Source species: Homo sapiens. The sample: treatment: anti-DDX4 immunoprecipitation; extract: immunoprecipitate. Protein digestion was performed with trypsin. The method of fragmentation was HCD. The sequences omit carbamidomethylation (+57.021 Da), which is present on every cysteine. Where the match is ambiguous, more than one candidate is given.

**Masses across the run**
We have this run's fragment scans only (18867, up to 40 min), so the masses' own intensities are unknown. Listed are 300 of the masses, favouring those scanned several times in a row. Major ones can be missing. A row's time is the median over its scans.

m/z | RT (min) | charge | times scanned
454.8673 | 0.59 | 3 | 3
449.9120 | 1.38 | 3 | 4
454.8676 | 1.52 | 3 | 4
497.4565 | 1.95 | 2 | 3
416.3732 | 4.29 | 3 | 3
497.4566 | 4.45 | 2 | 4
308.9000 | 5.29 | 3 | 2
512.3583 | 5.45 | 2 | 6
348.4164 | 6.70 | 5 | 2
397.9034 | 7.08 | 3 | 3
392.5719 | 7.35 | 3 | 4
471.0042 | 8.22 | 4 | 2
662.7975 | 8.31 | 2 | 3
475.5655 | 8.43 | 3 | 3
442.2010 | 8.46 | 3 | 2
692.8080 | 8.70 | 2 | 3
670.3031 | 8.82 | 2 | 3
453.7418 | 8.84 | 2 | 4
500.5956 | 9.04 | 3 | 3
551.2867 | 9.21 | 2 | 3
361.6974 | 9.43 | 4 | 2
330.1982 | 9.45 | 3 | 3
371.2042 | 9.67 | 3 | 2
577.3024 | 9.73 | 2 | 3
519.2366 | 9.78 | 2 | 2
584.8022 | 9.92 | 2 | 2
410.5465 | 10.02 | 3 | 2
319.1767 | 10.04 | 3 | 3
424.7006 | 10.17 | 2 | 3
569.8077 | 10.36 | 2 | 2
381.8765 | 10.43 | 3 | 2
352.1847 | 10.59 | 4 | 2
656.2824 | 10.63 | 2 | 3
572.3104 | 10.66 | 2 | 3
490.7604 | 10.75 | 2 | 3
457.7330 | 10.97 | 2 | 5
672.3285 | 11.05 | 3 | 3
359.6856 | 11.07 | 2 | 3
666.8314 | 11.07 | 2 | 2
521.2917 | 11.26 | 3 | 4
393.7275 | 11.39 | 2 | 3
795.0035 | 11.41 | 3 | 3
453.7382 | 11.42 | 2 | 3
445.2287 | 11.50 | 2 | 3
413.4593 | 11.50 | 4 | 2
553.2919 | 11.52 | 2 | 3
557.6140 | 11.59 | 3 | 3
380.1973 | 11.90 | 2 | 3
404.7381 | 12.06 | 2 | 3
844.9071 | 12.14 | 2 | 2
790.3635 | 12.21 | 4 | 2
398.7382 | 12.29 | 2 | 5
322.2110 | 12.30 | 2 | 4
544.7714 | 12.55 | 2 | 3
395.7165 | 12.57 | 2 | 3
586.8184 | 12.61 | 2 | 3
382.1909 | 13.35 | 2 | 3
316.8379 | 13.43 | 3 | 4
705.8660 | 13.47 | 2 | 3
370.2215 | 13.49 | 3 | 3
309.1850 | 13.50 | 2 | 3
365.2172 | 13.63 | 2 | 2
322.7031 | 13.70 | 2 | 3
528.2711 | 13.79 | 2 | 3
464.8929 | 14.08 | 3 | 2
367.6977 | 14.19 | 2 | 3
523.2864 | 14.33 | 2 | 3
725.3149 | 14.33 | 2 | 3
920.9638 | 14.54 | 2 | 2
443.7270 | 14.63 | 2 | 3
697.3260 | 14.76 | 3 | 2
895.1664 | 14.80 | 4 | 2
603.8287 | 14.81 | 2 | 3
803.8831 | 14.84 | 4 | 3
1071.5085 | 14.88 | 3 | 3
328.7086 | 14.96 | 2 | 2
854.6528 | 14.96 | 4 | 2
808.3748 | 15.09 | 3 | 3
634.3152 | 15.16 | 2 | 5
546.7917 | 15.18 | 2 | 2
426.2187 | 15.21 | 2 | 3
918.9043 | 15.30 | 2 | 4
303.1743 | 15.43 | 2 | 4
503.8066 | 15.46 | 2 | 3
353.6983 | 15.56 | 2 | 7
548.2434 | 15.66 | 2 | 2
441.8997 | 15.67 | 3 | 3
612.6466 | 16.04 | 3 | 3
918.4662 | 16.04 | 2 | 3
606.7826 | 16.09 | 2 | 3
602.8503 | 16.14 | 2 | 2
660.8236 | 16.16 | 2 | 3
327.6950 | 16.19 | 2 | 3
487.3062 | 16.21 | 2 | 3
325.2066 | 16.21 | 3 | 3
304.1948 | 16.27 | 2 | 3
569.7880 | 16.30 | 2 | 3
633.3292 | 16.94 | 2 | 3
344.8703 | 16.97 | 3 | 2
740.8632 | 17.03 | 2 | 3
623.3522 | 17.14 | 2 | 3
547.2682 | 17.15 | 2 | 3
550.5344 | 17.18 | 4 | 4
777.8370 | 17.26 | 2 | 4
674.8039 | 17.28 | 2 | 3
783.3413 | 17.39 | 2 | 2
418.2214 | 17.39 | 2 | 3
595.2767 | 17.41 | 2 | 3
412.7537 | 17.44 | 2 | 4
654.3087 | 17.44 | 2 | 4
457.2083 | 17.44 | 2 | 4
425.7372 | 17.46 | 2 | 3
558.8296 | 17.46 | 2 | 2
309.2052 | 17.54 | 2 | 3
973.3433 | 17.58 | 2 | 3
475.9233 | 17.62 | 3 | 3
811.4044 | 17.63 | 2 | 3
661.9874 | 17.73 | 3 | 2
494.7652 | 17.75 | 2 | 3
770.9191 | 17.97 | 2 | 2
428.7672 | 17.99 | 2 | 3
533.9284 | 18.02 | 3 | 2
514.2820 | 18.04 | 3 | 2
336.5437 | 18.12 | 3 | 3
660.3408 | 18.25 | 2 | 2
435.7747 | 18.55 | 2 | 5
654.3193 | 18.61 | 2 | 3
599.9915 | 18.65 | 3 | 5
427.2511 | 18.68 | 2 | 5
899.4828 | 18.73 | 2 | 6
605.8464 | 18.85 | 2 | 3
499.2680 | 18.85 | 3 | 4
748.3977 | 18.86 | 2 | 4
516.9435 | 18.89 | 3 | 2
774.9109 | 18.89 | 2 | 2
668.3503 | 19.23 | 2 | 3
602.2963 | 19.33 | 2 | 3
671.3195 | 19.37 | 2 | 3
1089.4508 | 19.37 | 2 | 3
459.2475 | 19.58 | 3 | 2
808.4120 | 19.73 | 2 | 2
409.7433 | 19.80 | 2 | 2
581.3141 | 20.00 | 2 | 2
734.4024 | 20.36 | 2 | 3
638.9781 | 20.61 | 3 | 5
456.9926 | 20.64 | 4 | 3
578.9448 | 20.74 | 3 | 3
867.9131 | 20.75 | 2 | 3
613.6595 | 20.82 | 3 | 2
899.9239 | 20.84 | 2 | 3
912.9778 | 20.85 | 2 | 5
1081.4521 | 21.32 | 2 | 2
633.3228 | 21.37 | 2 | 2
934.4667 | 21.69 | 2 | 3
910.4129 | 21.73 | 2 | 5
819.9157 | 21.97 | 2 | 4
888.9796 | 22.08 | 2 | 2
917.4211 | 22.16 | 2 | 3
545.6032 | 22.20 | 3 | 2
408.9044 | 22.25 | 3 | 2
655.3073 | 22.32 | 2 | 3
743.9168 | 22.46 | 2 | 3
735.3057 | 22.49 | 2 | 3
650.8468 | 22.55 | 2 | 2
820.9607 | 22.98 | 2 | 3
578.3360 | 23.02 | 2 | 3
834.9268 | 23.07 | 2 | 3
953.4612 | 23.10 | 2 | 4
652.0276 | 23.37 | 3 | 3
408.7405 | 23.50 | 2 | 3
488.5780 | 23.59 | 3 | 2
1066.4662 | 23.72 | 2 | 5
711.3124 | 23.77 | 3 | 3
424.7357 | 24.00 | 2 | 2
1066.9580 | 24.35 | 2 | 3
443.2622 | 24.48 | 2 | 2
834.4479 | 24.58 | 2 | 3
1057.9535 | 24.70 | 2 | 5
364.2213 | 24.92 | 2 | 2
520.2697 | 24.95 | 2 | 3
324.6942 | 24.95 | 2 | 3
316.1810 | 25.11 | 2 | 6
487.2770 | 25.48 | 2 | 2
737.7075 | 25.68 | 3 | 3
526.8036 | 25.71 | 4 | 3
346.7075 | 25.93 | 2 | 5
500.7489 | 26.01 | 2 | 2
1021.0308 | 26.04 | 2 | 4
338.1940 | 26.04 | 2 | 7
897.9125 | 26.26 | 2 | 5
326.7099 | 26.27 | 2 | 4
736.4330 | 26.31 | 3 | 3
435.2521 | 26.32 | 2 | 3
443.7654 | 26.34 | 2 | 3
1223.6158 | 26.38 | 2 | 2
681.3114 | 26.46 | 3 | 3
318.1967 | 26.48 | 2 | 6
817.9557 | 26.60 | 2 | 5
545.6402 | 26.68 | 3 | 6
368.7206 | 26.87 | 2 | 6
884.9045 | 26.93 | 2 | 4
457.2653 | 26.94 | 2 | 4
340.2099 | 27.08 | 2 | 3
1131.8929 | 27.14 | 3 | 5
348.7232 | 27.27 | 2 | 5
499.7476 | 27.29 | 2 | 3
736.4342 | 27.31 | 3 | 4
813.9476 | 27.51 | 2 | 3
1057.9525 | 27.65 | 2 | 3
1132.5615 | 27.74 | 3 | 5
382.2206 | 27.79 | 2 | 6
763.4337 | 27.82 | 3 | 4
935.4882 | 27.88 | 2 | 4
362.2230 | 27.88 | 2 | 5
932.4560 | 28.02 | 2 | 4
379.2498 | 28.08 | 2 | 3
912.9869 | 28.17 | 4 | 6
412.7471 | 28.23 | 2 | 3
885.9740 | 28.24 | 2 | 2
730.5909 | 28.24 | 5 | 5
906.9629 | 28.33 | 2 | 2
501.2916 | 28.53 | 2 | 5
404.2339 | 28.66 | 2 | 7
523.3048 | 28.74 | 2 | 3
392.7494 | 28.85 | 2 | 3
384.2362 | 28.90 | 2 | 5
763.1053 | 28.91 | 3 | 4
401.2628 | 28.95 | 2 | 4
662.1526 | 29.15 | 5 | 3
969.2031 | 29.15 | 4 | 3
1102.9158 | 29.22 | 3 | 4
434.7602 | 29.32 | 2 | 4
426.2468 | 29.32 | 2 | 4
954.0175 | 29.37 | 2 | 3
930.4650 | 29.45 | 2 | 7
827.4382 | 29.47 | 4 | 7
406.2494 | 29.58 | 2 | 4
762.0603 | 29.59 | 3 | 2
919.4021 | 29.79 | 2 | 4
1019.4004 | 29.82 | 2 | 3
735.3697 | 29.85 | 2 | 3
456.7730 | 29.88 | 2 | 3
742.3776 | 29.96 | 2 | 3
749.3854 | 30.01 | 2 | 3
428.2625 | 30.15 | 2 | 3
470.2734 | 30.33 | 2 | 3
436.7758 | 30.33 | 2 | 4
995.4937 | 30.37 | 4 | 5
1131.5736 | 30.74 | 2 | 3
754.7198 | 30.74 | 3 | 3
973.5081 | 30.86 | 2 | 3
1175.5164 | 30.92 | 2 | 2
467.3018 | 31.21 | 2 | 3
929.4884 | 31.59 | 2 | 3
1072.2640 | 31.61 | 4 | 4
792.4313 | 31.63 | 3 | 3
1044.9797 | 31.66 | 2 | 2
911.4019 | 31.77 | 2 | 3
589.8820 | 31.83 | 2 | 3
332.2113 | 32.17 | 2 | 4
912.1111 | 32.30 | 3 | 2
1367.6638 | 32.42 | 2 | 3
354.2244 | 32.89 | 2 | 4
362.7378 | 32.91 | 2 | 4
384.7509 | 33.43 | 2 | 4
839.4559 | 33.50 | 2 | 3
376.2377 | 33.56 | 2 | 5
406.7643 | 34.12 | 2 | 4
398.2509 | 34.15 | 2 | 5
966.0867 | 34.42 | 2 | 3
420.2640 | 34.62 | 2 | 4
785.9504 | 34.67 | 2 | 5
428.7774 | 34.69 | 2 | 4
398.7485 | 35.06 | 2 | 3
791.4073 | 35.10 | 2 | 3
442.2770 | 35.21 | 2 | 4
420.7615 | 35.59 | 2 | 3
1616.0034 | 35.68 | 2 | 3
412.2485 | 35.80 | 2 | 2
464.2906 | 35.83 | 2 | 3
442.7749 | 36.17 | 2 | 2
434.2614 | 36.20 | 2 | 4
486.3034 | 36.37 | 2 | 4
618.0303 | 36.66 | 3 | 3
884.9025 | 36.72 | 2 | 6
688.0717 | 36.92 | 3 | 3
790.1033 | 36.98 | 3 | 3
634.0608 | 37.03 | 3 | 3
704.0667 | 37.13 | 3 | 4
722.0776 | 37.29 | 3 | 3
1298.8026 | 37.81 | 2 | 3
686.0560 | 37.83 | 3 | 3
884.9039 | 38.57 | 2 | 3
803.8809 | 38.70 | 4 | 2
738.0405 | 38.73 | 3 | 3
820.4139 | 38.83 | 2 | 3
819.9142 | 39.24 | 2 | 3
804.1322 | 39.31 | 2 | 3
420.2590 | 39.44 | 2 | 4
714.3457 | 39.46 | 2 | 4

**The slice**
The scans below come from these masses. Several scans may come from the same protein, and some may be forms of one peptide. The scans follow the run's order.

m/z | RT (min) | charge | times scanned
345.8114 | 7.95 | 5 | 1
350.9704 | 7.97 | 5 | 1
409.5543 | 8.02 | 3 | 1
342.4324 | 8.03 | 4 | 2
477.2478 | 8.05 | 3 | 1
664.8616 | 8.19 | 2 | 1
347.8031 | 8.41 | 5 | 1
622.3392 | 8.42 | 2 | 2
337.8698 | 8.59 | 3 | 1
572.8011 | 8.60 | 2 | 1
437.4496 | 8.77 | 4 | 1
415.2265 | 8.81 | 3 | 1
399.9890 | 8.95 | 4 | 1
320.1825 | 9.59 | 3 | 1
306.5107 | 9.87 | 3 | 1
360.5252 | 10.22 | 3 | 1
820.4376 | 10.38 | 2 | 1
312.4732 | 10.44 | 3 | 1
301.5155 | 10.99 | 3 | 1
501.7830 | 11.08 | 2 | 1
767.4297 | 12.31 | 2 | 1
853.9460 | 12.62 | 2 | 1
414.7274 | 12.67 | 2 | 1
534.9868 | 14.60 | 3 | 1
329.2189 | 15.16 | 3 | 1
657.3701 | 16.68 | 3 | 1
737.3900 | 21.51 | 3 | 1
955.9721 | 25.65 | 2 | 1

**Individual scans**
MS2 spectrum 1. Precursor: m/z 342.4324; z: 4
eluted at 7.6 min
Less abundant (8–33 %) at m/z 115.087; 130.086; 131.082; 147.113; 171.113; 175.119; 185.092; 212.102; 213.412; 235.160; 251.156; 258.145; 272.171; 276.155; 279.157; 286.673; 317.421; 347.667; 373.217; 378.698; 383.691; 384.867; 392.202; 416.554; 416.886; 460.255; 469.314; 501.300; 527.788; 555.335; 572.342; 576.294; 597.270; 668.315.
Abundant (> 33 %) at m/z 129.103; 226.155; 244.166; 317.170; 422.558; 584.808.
ID: TPNNRPDAPKEK, probability 0.99
Source protein: U3 small nucleolar RNA-associated protein 14 homolog A (UTP14A, Q9BVJ6) (or a close relative)
Peak labels: 129.103: y1-H2O+ | 130.086: y1-NH3+ | 147.113: y1+ | 171.113: a2+ | 251.156: y4++ | 258.145: y2-H2O+ | 276.155: y2+ | 286.673: y5++ | 317.170: y11++++ | 317.421: y11++++ isotope | 422.558: y11+++ | 501.300: y4+ | 527.788: y9++ | 572.342: y5+ | 576.294: y10-NH3++ | 584.808: y10++

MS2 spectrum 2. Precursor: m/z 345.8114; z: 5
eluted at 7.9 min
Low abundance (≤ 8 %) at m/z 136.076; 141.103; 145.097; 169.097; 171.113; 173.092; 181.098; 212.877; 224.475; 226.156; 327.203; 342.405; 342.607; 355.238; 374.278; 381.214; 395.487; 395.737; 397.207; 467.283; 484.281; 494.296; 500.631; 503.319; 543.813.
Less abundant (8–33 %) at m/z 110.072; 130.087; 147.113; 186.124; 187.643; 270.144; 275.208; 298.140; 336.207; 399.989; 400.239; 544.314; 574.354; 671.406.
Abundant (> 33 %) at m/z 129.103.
ID: KPTAIKTEGKPAEVKK, probability 0.99
Source protein: Microtubule-associated protein 4 (MAP4, P27816)
Peak labels: 129.103: y1-H2O+ | 130.087: y1-NH3+ | 147.113: y1+ | 187.643: y3++ | 224.475: y6+++ | 226.156: b2+ | 270.144: int(PTA) | 275.208: y2+ | 298.140: int(PAE) | 327.203: b3+ | 336.207: y6++ | 342.405: precursor-NH3^5 | 342.607: precursor-NH3^5 isotope | 374.278: y3+ | 381.214: b4-NH3+ | 397.207: int(PAEV) | 484.281: b14+++ | 494.296: b5-NH3+ | 500.631: y14+++ | 503.319: y4+ | 543.813: y10++ | 574.354: y5+ | 671.406: y6+

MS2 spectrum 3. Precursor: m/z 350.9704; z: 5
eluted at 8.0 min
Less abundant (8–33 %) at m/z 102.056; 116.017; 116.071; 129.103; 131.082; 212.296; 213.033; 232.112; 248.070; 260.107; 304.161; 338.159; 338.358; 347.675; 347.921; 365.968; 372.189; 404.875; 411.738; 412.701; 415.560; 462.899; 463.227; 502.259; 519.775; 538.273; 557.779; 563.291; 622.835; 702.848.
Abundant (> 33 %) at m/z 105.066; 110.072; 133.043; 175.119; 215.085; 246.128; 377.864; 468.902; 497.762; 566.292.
ID: SCVCLHGDRKPHER, probability 0.99
Source protein: ATP-dependent RNA helicase DDX1 (DDX1, Q92499)
Peak labels: 102.056: immonium E | 110.072: immonium H | 133.043: immonium C(cam) | 175.119: y1+ | 232.112: int(CV-CO) | 248.070: b2+ | 260.107: int(CV) | 304.161: y2+ | 377.864: y9+++ | 411.738: y6++ | 415.560: y10+++ | 468.902: y11+++ | 497.762: y8++ | 538.273: y4+ | 557.779: y9-NH3++ | 566.292: y9++ | 622.835: y10++ | 702.848: y11++

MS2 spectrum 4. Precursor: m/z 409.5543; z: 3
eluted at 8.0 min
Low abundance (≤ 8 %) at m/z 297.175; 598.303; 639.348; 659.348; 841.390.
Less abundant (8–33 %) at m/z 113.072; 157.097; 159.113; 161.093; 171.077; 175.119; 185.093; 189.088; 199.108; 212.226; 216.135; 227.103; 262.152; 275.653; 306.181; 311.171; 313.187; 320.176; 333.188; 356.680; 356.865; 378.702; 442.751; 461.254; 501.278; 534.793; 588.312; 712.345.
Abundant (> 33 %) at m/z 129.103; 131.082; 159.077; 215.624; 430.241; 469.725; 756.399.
ID: ASPSKPASAPASR, probability 0.99
Source protein: Microtubule-associated protein 4 (MAP4, P27816)
Peak labels: 131.082: a2+ | 157.097: int(SP-CO) | 159.077: b2+ | 175.119: y1+ | 185.093: int(SP) | 215.624: y4++ | 216.135: int(SK) | 262.152: y2+ | 275.653: b6-H2O++ | 311.171: b7-H2O++ | 313.187: int(PSK) | 320.176: b7++ | 333.188: y3+ | 356.865: y11+++ | 378.702: y8++ | 430.241: y4+ | 442.751: y9++ | 501.278: y5+ | 534.793: y11++ | 588.312: y6+ | 639.348: b7+ | 659.348: y7+ | 756.399: y8+

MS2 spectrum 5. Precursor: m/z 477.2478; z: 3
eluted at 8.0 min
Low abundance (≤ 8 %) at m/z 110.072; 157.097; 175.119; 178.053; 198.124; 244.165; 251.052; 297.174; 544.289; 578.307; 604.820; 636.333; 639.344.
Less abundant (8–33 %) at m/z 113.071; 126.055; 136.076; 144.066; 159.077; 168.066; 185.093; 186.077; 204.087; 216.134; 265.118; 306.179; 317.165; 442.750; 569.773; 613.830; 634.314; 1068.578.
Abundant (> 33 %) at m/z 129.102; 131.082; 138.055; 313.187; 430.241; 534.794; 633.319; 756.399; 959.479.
ID: ASPSKPASAPASR and O-linked sugar of composition HexNAc1 (+203.079 Da), position not fixed by the fragments, probability 0.90
Source protein: Microtubule-associated protein 4 (MAP4, P27816)
Peak labels: 131.082: a2+ | 138.055: HexNAc fragment oxonium | 144.066: HexNAc fragment oxonium | 157.097: int(SP-CO) | 159.077: b2+ | 168.066: HexNAc-2H2O oxonium | 175.119: y1+ | 185.093: int(SP) | 186.077: HexNAc-H2O oxonium | 198.124: int(SK-H2O) | 204.087: HexNAc oxonium | 216.134: int(SK) | 313.187: int(PSK) | 430.241: y4+ | 442.750: y9++ | 534.794: y11++ | 578.307: y12++ | 613.830: Y0++ | 639.344: b7+ | 756.399: y8+ | 1068.578: y11+

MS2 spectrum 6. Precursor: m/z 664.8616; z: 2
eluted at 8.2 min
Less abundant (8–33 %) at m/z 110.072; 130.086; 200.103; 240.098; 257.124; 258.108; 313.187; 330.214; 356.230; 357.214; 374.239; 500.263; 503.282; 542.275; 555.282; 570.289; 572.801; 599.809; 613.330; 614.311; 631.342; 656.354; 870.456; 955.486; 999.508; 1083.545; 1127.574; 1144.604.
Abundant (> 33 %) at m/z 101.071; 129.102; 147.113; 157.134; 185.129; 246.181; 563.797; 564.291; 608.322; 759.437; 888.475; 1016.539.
ID: LAQQEKQEQVK, probability 0.99
Source protein: MICOS complex subunit MIC60 (IMMT, Q16891)
Peak labels: 101.071: immonium Q | 129.102: y1-H2O+ | 130.086: y1-NH3+ | 147.113: y1+ | 157.134: a2+ | 185.129: b2+ | 200.103: int(AQ) | 240.098: int(QE-H2O) | 246.181: y2+ | 257.124: int(QQ) | 258.108: int(QE) | 313.187: b3+ | 356.230: y3-H2O+ | 357.214: y3-NH3+ | 374.239: y3+ | 500.263: y8-NH3++ | 503.282: y4+ | 542.275: b9++ | 563.797: y9-H2O++ | 564.291: y9-NH3++ | 570.289: b5+ | 572.801: y9++ | 599.809: y10-NH3++ | 608.322: y10++ | 613.330: y5-H2O+ | 614.311: y5-NH3+ | 631.342: y5+ | 656.354: precursor-NH3++ | 759.437: y6+ | 888.475: y7+ | 955.486: b8+ | 999.508: y8-NH3+ | 1016.539: y8+ | 1083.545: b9+ | 1127.574: y9-NH3+ | 1144.604: y9+

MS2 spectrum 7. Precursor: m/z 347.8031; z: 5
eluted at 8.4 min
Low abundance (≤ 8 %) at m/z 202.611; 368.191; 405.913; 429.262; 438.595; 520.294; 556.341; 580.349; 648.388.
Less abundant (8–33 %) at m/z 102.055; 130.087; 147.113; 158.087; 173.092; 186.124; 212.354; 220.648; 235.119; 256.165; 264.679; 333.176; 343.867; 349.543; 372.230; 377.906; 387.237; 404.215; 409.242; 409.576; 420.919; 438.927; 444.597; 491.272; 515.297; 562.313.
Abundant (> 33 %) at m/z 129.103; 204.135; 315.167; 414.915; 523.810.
ID: KKEVAGAKPHITAAEGK, probability 0.99
Source protein: MICOS complex subunit MIC60 (IMMT, Q16891)
Peak labels: 102.055: immonium E | 129.103: b2++ | 130.087: y1-NH3+ | 147.113: y1+ | 158.087: y3-H2O++ | 173.092: int(TA) | 186.124: y2-H2O+ | 202.611: y4++ | 204.135: y2+ | 235.119: int(PH) | 315.167: y3-H2O+ | 333.176: y3+ | 349.543: b10+++ | 387.237: b11+++ | 404.215: y4+ | 420.919: b12+++ | 444.597: b13+++ | 515.297: b10-NH3++ | 523.810: b10++ | 556.341: b5+ | 580.349: b11++

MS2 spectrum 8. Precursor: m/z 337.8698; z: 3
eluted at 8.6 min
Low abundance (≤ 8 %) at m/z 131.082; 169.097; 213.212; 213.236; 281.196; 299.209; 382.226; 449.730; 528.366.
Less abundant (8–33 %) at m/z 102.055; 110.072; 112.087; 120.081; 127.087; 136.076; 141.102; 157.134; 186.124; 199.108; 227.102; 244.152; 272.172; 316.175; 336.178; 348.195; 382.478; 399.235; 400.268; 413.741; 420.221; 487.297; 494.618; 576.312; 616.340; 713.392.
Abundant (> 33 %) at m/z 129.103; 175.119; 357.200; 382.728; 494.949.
ID: GKLPESPKR, probability 0.99
Source protein: Nucleolar transcription factor 1 (UBTF, P17480)
Peak labels: 102.055: immonium E | 112.087: immonium R-NH3 | 141.102: b3-H2O++ | 169.097: b2-NH3+ | 175.119: y1+ | 186.124: b2+ | 244.152: y4++ | 281.196: b3-H2O+ | 299.209: b3+ | 348.195: y6-H2O++ | 357.200: y6++ | 400.268: y3+ | 413.741: y7++ | 487.297: y4+ | 616.340: y5+ | 713.392: y6+

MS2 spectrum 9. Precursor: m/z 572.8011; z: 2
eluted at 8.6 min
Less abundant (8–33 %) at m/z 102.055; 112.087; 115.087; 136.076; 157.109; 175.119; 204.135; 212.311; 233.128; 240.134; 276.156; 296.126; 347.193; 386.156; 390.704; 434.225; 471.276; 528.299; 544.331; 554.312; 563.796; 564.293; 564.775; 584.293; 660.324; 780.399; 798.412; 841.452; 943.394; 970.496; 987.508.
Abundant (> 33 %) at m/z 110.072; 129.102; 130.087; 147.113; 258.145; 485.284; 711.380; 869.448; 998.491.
ID: RLSQPESAEK, probability 0.99
Source protein: Apoptotic chromatin condensation inducer in the nucleus (ACIN1, Q9UKV3)
Peak labels: 102.055: immonium E | 112.087: immonium R-NH3 | 129.102: y1-H2O+ | 130.087: y1-NH3+ | 147.113: y1+ | 258.145: y2-H2O+ | 276.156: y2+ | 347.193: y3+ | 390.704: b7-H2O++ | 434.225: y4+ | 485.284: b4+ | 563.796: precursor-H2O++ | 564.293: precursor-NH3++ | 660.324: y6+ | 711.380: b6+ | 780.399: b7-H2O+ | 798.412: b7+ | 841.452: a8+ | 869.448: b8+ | 970.496: a9+ | 998.491: b9+

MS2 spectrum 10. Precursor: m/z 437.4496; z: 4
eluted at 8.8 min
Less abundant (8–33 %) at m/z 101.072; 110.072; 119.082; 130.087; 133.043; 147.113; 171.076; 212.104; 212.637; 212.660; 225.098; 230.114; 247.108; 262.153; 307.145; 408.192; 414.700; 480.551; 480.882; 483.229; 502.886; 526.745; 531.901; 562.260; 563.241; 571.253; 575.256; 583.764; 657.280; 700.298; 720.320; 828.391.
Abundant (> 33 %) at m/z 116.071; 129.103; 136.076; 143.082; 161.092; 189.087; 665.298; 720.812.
ID: TSTQYNSHKEYTCK, probability 0.99
Peak labels: 101.072: immonium Q | 110.072: immonium H | 129.103: y1-H2O+ | 130.087: y1-NH3+ | 133.043: immonium C(cam) | 136.076: immonium Y | 147.113: y1+ | 161.092: a2+ | 171.076: b2-H2O+ | 189.087: b2+ | 212.104: int(TQ-H2O) | 225.098: int(SH) | 230.114: int(TQ) | 307.145: y2+ | 408.192: y3+ | 414.700: y6++ | 480.882: b12+++ | 483.229: y7++ | 526.745: y8++ | 563.241: b5-H2O+ | 571.253: y4+ | 575.256: y9-NH3++ | 583.764: y9++ | 665.298: y10++ | 700.298: y5+ | 720.320: y11-H2O++ | 828.391: y6+

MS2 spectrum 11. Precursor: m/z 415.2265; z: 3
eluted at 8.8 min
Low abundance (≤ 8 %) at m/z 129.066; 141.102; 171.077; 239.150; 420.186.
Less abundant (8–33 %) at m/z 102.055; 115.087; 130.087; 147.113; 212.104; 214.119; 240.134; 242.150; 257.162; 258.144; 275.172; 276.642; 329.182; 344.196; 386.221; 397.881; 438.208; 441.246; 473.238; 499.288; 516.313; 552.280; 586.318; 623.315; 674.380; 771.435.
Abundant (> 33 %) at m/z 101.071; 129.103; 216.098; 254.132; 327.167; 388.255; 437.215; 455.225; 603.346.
ID: ESKQPASQLQK, probability 0.99
Source protein: MICOS complex subunit MIC60 (IMMT, Q16891)
Peak labels: 101.071: immonium Q | 102.055: a1+ | 129.103: y1-H2O+ | 130.087: y1-NH3+ | 147.113: y1+ | 216.098: int(SQ) | 242.150: int(QL) | 257.162: y2-H2O+ | 258.144: y2-NH3+ | 275.172: y2+ | 276.642: b5-H2O++ | 327.167: b3-H2O+ | 329.182: y6-NH3++ | 344.196: int(SKQ) | 386.221: y7++ | 388.255: y3+ | 441.246: y8-H2O++ | 455.225: b4-H2O+ | 473.238: b4+ | 499.288: y4-NH3+ | 516.313: y4+ | 552.280: b5-H2O+ | 586.318: y5-NH3+ | 603.346: y5+ | 623.315: b6-H2O+ | 674.380: y6+ | 771.435: y7+

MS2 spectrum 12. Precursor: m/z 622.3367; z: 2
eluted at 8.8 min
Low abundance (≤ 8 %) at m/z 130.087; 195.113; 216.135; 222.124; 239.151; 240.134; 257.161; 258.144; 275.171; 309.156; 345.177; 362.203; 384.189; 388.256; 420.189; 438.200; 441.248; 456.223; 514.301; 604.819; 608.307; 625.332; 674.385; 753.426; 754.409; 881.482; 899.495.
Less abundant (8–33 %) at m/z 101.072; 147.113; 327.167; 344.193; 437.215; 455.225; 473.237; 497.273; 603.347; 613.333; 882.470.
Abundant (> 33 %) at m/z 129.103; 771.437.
Same neutral mass as scan 11, at another charge and at about the same time. Shared peaks include that scan's b4+, y1+, y2+, y3+, y5+, y6+ and y7+.
ID: ESKQPASQLQK, probability 0.99
Source protein: MICOS complex subunit MIC60 (IMMT, Q16891)
Peak labels: 101.072: immonium Q | 129.103: y1-H2O+ | 130.087: y1-NH3+ | 147.113: y1+ | 216.135: int(SK) | 257.161: y2-H2O+ | 258.144: y2-NH3+ | 275.171: y2+ | 327.167: b3-H2O+ | 344.193: int(SKQ) | 345.177: b3+ | 384.189: int(QPAS) | 388.256: y3+ | 441.248: y8-H2O++ | 455.225: b4-H2O+ | 473.237: b4+ | 497.273: int(PASQL) | 514.301: y9++ | 603.347: y5+ | 613.333: precursor-H2O++ | 625.332: int(PASQLQ) | 674.385: y6+ | 753.426: y7-H2O+ | 754.409: y7-NH3+ | 771.437: y7+ | 881.482: y8-H2O+ | 882.470: y8-NH3+ | 899.495: y8+

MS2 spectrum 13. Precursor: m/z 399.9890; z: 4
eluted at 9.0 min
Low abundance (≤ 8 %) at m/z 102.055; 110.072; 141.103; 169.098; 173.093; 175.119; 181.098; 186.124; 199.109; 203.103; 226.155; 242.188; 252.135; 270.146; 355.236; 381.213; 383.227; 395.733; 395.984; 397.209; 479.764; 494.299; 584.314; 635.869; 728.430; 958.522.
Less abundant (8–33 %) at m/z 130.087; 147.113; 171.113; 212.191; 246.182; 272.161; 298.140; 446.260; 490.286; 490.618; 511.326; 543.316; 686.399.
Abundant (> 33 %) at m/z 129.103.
Against scan 2, the neutral mass is about 128.09 Da lighter. Shared peaks include that scan's b2+ and y1+. Shifted by that mass, divided by the ion's charge: scan 2's y3+ to 246.182 (y2+ here), y5+ to 446.260 (y4+ here), y6+ to 543.316 (y5+ here), y6++ to 272.161 (y5++ here), y10++ to 479.764 (y9++ here).
ID: KPTAIKTEGKPAEVK, probability 0.99
Source protein: Microtubule-associated protein 4 (MAP4, P27816)
Peak labels: 102.055: immonium E | 129.103: y1-H2O+ | 130.087: y1-NH3+ | 141.103: int(PA-CO) | 147.113: y1+ | 169.098: int(PA) | 171.113: int(PT-CO) | 173.093: int(TA) | 181.098: int(PT-H2O) | 186.124: int(GK) | 199.109: int(PT) | 226.155: b2+ | 242.188: int(IK) | 246.182: y2+ | 252.135: int(PTA-H2O) | 270.146: int(PTA) | 272.161: y5++ | 298.140: int(PAE) | 381.213: b4-NH3+ | 383.227: int(PTAI) | 395.733: precursor-NH3++++ | 395.984: precursor-NH3++++ isotope | 397.209: int(PAEV) | 446.260: y4+ | 479.764: y9++ | 490.286: y14+++ | 490.618: y14+++ isotope | 494.299: b5-NH3+ | 511.326: b5+ | 543.316: y5+ | 635.869: y12++ | 686.399: y13++ | 728.430: y7+ | 958.522: y9+

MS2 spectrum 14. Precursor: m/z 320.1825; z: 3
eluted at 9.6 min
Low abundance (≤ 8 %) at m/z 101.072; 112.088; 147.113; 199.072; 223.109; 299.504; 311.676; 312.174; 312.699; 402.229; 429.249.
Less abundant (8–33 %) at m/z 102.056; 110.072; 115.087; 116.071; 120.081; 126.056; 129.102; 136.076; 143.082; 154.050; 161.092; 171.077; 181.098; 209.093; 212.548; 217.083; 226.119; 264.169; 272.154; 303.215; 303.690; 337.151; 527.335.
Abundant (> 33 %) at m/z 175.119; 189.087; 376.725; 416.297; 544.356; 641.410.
ID: TSEPQLKR, probability 0.99
Source protein: Uncharacterized protein C11orf98 (C11orf98, E9PRG8)
Peak labels: 101.072: immonium Q | 102.056: immonium E | 112.088: immonium R-NH3 | 161.092: a2+ | 171.077: b2-H2O+ | 175.119: y1+ | 189.087: b2+ | 199.072: int(SE-H2O) | 217.083: int(SE) | 226.119: int(PQ) | 264.169: y4-NH3++ | 303.215: y2+ | 312.699: y5-NH3++ | 376.725: y6-H2O++ | 416.297: y3+ | 429.249: y7++ | 527.335: y4-NH3+ | 544.356: y4+ | 641.410: y5+

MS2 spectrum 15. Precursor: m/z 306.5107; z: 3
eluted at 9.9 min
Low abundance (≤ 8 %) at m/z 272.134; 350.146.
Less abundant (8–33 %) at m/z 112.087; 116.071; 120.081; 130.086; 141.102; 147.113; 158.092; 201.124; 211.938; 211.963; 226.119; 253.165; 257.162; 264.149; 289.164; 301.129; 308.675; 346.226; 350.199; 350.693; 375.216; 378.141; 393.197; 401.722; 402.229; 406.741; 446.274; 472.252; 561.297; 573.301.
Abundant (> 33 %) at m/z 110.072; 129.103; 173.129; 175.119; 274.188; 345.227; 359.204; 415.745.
ID: SLRDTAVR, probability 0.99
Source protein: Gamma-tubulin complex component 3 (TUBGCP3, Q96CW5)
Peak labels: 112.087: immonium R-NH3 | 158.092: y1-NH3+ | 173.129: a2+ | 175.119: y1+ | 201.124: b2+ | 257.162: y2-NH3+ | 272.134: int(RD) | 274.188: y2+ | 345.227: y3+ | 350.199: y6-H2O++ | 350.693: y6-NH3++ | 359.204: y6++ | 406.741: y7-H2O++ | 415.745: y7++ | 446.274: y4+ | 472.252: b4+ | 561.297: y5+ | 573.301: b5+

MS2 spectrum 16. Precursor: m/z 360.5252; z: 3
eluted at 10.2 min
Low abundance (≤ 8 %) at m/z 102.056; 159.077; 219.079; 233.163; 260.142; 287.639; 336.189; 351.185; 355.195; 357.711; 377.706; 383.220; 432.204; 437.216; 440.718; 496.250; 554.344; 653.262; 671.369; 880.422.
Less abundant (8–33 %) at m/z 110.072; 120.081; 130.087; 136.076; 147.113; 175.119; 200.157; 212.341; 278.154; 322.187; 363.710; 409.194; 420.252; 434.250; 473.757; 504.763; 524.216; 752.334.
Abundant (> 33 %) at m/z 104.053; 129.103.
ID: AKKVEDMMK, probability 0.99
Source protein: Elongation factor 2 (EEF2, P13639)
Peak labels: 102.056: immonium E | 104.053: immonium M | 129.103: y1-H2O+ | 130.087: y1-NH3+ | 147.113: y1+ | 260.142: y2-H2O+ | 278.154: y2+ | 336.189: b6++ | 409.194: y3+ | 432.204: y7-NH3++ | 440.718: y7++ | 496.250: y8-NH3++ | 504.763: y8++ | 524.216: y4+ | 653.262: y5+ | 671.369: b6+ | 752.334: y6+ | 880.422: y7+

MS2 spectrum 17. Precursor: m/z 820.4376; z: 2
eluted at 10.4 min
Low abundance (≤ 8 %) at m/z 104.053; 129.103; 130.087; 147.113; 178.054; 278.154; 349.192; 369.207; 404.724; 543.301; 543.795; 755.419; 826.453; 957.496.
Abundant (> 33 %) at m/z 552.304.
ID: no peptide assigned

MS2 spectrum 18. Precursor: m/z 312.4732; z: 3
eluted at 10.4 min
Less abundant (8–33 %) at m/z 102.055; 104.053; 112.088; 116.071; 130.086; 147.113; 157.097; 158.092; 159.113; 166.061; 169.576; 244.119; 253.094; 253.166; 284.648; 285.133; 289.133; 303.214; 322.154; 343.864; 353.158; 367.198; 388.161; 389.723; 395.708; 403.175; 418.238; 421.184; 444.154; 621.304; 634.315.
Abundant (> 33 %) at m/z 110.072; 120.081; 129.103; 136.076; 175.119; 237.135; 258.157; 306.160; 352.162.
ID: VHDYDMR, probability 0.98
Source protein: YTH domain-containing protein 1 (YTHDC1, Q96MU7)
Peak labels: 104.053: immonium M | 110.072: immonium H | 112.088: immonium R-NH3 | 136.076: immonium Y | 158.092: y1-NH3+ | 175.119: y1+ | 237.135: b2+ | 253.094: int(HD) | 289.133: y2-NH3+ | 306.160: y2+ | 352.162: b3+ | 403.175: y3-H2O+ | 421.184: y3+

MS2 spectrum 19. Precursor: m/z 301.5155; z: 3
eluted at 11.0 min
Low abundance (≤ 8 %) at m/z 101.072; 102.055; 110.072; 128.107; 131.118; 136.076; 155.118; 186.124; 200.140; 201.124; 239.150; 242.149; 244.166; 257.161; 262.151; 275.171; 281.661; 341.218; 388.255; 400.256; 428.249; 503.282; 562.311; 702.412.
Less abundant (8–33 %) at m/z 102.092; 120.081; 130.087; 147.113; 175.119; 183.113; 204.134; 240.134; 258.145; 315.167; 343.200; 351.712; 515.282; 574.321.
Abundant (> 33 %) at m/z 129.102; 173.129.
ID: SLKADLQK, probability 0.99
Source protein: B-cell receptor-associated protein 31 (BCAP31, P51572)
Peak labels: 101.072: immonium Q | 129.102: y1-H2O+ | 130.087: y1-NH3+ | 147.113: y1+ | 173.129: a2+ | 183.113: b2-H2O+ | 200.140: int(KA) | 201.124: b2+ | 242.149: int(LQ) | 257.161: y2-H2O+ | 258.145: b5++ | 275.171: y2+ | 315.167: int(KAD) | 343.200: y6-NH3++ | 351.712: y6++ | 388.255: y3+ | 400.256: b4+ | 428.249: int(LKAD) | 503.282: y4+ | 515.282: b5+ | 574.321: y5+ | 702.412: y6+

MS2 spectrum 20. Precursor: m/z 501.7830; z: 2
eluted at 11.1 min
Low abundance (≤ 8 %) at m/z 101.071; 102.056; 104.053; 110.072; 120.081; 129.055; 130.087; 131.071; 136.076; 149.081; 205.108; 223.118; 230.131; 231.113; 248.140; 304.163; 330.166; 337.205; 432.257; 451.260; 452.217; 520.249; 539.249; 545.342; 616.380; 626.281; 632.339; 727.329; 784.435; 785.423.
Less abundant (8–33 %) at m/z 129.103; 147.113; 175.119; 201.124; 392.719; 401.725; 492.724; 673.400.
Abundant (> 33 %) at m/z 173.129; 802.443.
ID: TVEGALKER, probability 0.99
Source protein: MICOS complex subunit MIC60 (IMMT, Q16891)
Peak labels: 102.056: immonium E | 173.129: a2+ | 175.119: y1+ | 201.124: b2+ | 304.163: y2+ | 330.166: b3+ | 337.205: y6++ | 392.719: y7-H2O++ | 401.725: y7++ | 432.257: y3+ | 451.260: y8++ | 545.342: y4+ | 616.380: y5+ | 673.400: y6+ | 784.435: y7-H2O+ | 785.423: y7-NH3+ | 802.443: y7+

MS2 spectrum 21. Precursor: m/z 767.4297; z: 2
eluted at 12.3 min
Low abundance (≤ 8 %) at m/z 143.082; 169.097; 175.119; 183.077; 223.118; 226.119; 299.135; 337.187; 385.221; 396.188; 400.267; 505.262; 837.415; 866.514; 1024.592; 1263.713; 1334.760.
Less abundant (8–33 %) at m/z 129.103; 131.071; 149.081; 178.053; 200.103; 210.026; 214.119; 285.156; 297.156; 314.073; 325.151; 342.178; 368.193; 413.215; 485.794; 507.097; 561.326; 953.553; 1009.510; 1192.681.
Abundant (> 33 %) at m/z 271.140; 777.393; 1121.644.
ID: AQAAAPASVPAQAPKR, probability 0.99
Source protein: Large ribosomal subunit protein eL29 (RPL29, P47914)
Peak labels: 143.082: int(AA) | 169.097: int(AP) | 175.119: y1+ | 183.077: b2-NH3+ | 200.103: b2+ | 214.119: int(AAA) | 271.140: b3+ | 297.156: int(PAQ) | 325.151: b4-NH3+ | 342.178: b4+ | 368.193: int(PAQA) | 385.221: a5+ | 396.188: b5-NH3+ | 400.267: y3+ | 413.215: b5+ | 561.326: y11++ | 866.514: y8+ | 953.553: y9+ | 1024.592: y10+ | 1121.644: y11+ | 1192.681: y12+ | 1263.713: y13+ | 1334.760: y14+

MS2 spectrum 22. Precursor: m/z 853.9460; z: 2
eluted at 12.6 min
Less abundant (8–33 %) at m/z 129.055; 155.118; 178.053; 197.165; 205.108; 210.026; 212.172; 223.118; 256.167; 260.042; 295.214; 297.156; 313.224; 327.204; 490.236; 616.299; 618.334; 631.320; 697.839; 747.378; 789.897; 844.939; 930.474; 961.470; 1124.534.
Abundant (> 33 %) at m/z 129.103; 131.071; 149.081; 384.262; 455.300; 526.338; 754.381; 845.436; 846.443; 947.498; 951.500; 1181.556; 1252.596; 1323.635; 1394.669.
ID: KALAAAGYDVEKNNSR, probability 0.99
Source protein: Histone H1.4 (H1-4, P10412) (or a close relative)
Peak labels: 256.167: int(ALA) | 295.214: b3-H2O+ | 313.224: b3+ | 327.204: int(ALAA) | 384.262: b4+ | 455.300: b5+ | 490.236: y4+ | 526.338: b6+ | 618.334: y5+ | 697.839: y13++ | 747.378: y6+ | 754.381: y14++ | 789.897: y15++ | 844.939: precursor-H2O++ | 845.436: precursor-NH3++ | 846.443: y7+ | 961.470: y8+ | 1124.534: y9+ | 1181.556: y10+ | 1252.596: y11+ | 1323.635: y12+ | 1394.669: y13+

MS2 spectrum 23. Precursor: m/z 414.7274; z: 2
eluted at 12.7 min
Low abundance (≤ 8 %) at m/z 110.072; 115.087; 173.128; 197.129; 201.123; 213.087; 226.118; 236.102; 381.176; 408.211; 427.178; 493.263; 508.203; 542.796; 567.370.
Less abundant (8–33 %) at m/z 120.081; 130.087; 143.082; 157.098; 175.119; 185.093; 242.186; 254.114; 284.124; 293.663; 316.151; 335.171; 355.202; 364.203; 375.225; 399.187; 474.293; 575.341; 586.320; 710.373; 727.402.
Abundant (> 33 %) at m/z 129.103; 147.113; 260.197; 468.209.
ID: [Carbamyl]-VPDVDIK, probability 0.90
Source protein: Neuroblast differentiation-associated protein AHNAK (AHNAK, Q09666) (or a close relative)
Peak labels: 115.087: a1+ | 129.103: y1-H2O+ | 130.087: y1-NH3+ | 143.082: b1+ | 147.113: y1+ | 242.186: y2-H2O+ | 260.197: y2+ | 375.225: y3+ | 474.293: y4+

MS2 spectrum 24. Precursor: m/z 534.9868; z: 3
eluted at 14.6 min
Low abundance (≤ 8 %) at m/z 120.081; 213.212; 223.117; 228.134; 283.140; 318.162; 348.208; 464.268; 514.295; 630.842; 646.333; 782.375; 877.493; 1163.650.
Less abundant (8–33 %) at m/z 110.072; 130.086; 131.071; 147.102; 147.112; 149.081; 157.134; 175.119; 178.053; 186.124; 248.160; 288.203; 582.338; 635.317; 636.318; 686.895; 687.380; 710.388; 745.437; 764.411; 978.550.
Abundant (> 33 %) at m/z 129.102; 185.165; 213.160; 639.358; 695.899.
ID: LVINGKTLKGETTTK, probability 0.99
Source protein: Immunoglobulin G-binding protein G (spg, P06654, Streptococcus sp.), a common contaminant
Peak labels: 129.102: y1-H2O+ | 130.086: y1-NH3+ | 147.112: y1+ | 185.165: a2+ | 186.124: int(GK) | 213.160: b2+ | 228.134: int(IN) | 248.160: y2+ | 464.268: y13+++ | 582.338: y11++ | 630.842: y12-NH3++ | 636.318: y6+ | 639.358: y12++ | 686.895: y13-H2O++ | 687.380: y13-NH3++ | 695.899: y13++ | 745.437: y14++ | 764.411: y7+ | 877.493: y8+ | 978.550: y9+ | 1163.650: y11+

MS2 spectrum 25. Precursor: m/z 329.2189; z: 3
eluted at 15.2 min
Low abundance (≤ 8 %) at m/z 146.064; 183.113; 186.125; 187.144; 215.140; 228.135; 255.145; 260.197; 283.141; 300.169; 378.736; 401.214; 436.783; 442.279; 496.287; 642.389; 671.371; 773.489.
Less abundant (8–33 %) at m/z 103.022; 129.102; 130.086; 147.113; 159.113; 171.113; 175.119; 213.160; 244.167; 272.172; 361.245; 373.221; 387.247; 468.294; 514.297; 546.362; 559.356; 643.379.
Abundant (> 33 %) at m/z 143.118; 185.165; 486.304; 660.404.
Relative to scan 24, the neutral mass is about 617.30 Da lighter. The peaks in common include that scan's b2+ and y1+. Moved by the same mass, divided by the ion's charge: scan 24's y8+ to 260.197 (y2+ here), y9+ to 361.245 (y3+ here), y13++ to 387.247 (y7++ here), y14++ to 436.783 (y8++ here).
ID: LVINGKTLK, probability 0.99
Source protein: Immunoglobulin G-binding protein G (spg, P06654, Streptococcus sp.), a common contaminant
Peak labels: 129.102: y1-H2O+ | 130.086: y1-NH3+ | 147.113: y1+ | 185.165: a2+ | 186.125: int(GK) | 187.144: int(TL-CO) | 213.160: b2+ | 215.140: int(TL) | 228.135: int(IN) | 260.197: y2+ | 300.169: int(NGK) | 361.245: y3+ | 378.736: y7-NH3++ | 387.247: y7++ | 401.214: int(NGKT) | 436.783: y8++ | 546.362: y5+ | 642.389: y6-H2O+ | 643.379: y6-NH3+ | 660.404: y6+ | 773.489: y7+

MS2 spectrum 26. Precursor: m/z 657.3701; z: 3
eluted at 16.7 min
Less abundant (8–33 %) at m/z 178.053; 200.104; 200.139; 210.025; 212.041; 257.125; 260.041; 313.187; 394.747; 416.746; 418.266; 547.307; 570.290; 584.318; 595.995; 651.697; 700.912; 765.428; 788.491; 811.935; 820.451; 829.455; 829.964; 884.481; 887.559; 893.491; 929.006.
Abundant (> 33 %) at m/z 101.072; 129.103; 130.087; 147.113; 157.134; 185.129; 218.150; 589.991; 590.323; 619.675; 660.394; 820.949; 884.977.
Relative to scan 6, the neutral mass is about 641.38 Da heavier. Shared peaks include scan 6's b2+, b3+, b5+ and y1+. Moved by the same mass, divided by the ion's charge: that scan's y2+ to 887.559 (y8+ here), y9++ to 893.491 (y15++ here), y10++ to 929.006 (y16++ here).
ID: LAQQEKQEQVKIESLAK, probability 0.99
Source protein: MICOS complex subunit MIC60 (IMMT, Q16891)
Peak labels: 101.072: immonium Q | 129.103: y1-H2O+ | 130.087: y1-NH3+ | 147.113: y1+ | 157.134: a2+ | 185.129: b2+ | 200.104: int(AQ) | 200.139: y2-H2O+ | 218.150: y2+ | 257.125: int(QQ) | 313.187: b3+ | 394.747: y7++ | 418.266: y4+ | 547.307: y5+ | 570.290: b5+ | 595.995: y15+++ | 619.675: y16+++ | 651.697: precursor-NH3+++ | 660.394: y6+ | 700.912: y12++ | 765.428: y13++ | 788.491: y7+ | 820.949: y14-NH3++ | 829.455: y14++ | 829.964: y14++ isotope | 884.481: y15-H2O++ | 884.977: y15-NH3++ | 887.559: y8+ | 893.491: y15++ | 929.006: y16++

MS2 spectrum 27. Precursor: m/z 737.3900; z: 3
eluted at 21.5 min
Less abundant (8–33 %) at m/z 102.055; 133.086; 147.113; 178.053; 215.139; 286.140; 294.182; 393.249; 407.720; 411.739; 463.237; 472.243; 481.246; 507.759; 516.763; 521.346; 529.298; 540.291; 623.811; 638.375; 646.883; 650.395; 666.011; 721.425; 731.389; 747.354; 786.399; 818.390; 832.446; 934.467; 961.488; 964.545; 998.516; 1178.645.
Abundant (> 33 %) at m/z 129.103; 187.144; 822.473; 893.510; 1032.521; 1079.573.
ID: TLKGETTTEAVDAATAEKVFK, probability 0.99
Source protein: Immunoglobulin G-binding protein G (spg, P06654, Streptococcus sp.), a common contaminant
Peak labels: 102.055: immonium E | 129.103: y1-H2O+ | 147.113: y1+ | 187.144: a2+ | 215.139: b2+ | 286.140: int(AVD) | 294.182: y2+ | 393.249: y3+ | 407.720: b8-H2O++ | 411.739: y7++ | 472.243: b9-H2O++ | 481.246: b9++ | 507.759: b10-H2O++ | 516.763: b10++ | 521.346: y4+ | 529.298: b5+ | 540.291: y10++ | 623.811: b12++ | 666.011: y19+++ | 721.425: y6+ | 731.389: b7+ | 822.473: y7+ | 832.446: b8+ | 893.510: y8+ | 934.467: y18++ | 961.488: b9+ | 964.545: y9+ | 998.516: y19++ | 1032.521: b10+ | 1079.573: y10+ | 1178.645: y11+

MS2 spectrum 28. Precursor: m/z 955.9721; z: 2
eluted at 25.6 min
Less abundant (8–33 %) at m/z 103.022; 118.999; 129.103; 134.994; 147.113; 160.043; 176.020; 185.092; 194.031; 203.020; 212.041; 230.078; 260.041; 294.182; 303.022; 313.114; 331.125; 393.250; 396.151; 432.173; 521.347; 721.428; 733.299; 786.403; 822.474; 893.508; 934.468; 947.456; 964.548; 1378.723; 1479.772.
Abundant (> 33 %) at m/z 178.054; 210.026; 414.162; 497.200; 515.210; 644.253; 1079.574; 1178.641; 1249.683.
Relative to scan 27, this peptide measures about 299.22 Da lighter. Recurring here: that scan's y3+, y4+, y6+, y7+, y8+, y9+, y10+ and y11+. Shifted by that mass: scan 27's b5+ to 230.078 (b2+ here), b7+ to 432.173 (b4+ here), b10+ to 733.299 (b7+ here).
ID: [Carbamyl]-GETTTEAVDAATAEKVFK, probability 0.90
Source protein: Immunoglobulin G-binding protein G (spg, P06654, Streptococcus sp.), a common contaminant
Peak labels: 129.103: y1-H2O+ | 147.113: y1+ | 230.078: b2+ | 294.182: y2+ | 313.114: b3-H2O+ | 331.125: b3+ | 393.250: y3+ | 414.162: b4-H2O+ | 432.173: b4+ | 515.210: b5-H2O+ | 521.347: y4+ | 644.253: b6-H2O+ | 721.428: y6+ | 733.299: b7+ | 822.474: y7+ | 893.508: y8+ | 947.456: precursor-NH3++ | 964.548: y9+ | 1079.574: y10+ | 1178.641: y11+ | 1249.683: y12+ | 1378.723: y13+ | 1479.772: y14+

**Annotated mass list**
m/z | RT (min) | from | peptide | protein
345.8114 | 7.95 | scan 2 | KPTAIKTEGKPAEVKK | MAP4
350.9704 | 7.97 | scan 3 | SCVCLHGDRKPHER | DDX1
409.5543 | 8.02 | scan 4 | ASPSKPASAPASR | MAP4
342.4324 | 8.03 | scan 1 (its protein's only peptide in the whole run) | TPNNRPDAPKEK | UTP14A (or a close relative) (rests on one peptide)
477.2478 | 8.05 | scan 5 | ASPSKPASAPASR, carrying O-linked sugar of composition HexNAc1 (+203.079 Da) at an undetermined site | MAP4
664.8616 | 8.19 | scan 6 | LAQQEKQEQVK | IMMT
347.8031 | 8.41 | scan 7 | KKEVAGAKPHITAAEGK | IMMT
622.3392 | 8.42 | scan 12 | ESKQPASQLQK | IMMT
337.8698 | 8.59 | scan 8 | GKLPESPKR | UBTF
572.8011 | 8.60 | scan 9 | RLSQPESAEK | ACIN1
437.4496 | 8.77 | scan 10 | TSTQYNSHKEYTCK | -
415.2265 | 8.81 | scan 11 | ESKQPASQLQK | IMMT
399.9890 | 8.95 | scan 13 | KPTAIKTEGKPAEVK | MAP4
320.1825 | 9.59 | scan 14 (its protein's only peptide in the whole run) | TSEPQLKR | C11orf98 (rests on one peptide)
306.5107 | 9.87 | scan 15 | SLRDTAVR | TUBGCP3
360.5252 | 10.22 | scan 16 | AKKVEDMMK | EEF2
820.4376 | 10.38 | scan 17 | unassigned | -
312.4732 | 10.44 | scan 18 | VHDYDMR | YTHDC1
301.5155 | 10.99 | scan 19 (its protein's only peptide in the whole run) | SLKADLQK | BCAP31 (rests on one peptide)
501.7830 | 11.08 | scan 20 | TVEGALKER | IMMT
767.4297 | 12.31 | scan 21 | AQAAAPASVPAQAPKR | RPL29
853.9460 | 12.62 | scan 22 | KALAAAGYDVEKNNSR | H1-4 (or a close relative)
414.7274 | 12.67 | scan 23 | [Carbamyl]-VPDVDIK | AHNAK (or a close relative)
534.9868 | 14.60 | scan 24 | LVINGKTLKGETTTK | spg of Streptococcus sp., a contaminant
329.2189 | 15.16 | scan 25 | LVINGKTLK | spg of Streptococcus sp., a contaminant
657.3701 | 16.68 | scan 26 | LAQQEKQEQVKIESLAK | IMMT
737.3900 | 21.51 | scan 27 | TLKGETTTEAVDAATAEKVFK | spg of Streptococcus sp., a contaminant
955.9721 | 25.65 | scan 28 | [Carbamyl]-GETTTEAVDAATAEKVFK | spg of Streptococcus sp., a contaminant

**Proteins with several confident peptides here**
- Scans 2, 4, 5 and 13: 3 peptides of Microtubule-associated protein 4 (MAP4, P27816). These scans cover residues 786-798 and 833-848 of its 1152 residues.
- Scans 6, 7, 11, 12, 20 and 26: 5 peptides of MICOS complex subunit MIC60 (IMMT, Q16891). These scans cover residues 120-130, 206-222, 276-284 and 314-330 of its 758 residues.
- Scans 24, 25, 27 and 28: 4 peptides of Immunoglobulin G-binding protein G (spg, P06654, Streptococcus sp.), a common contaminant. These scans cover residues 237-257 and 301-315 of its 448 residues.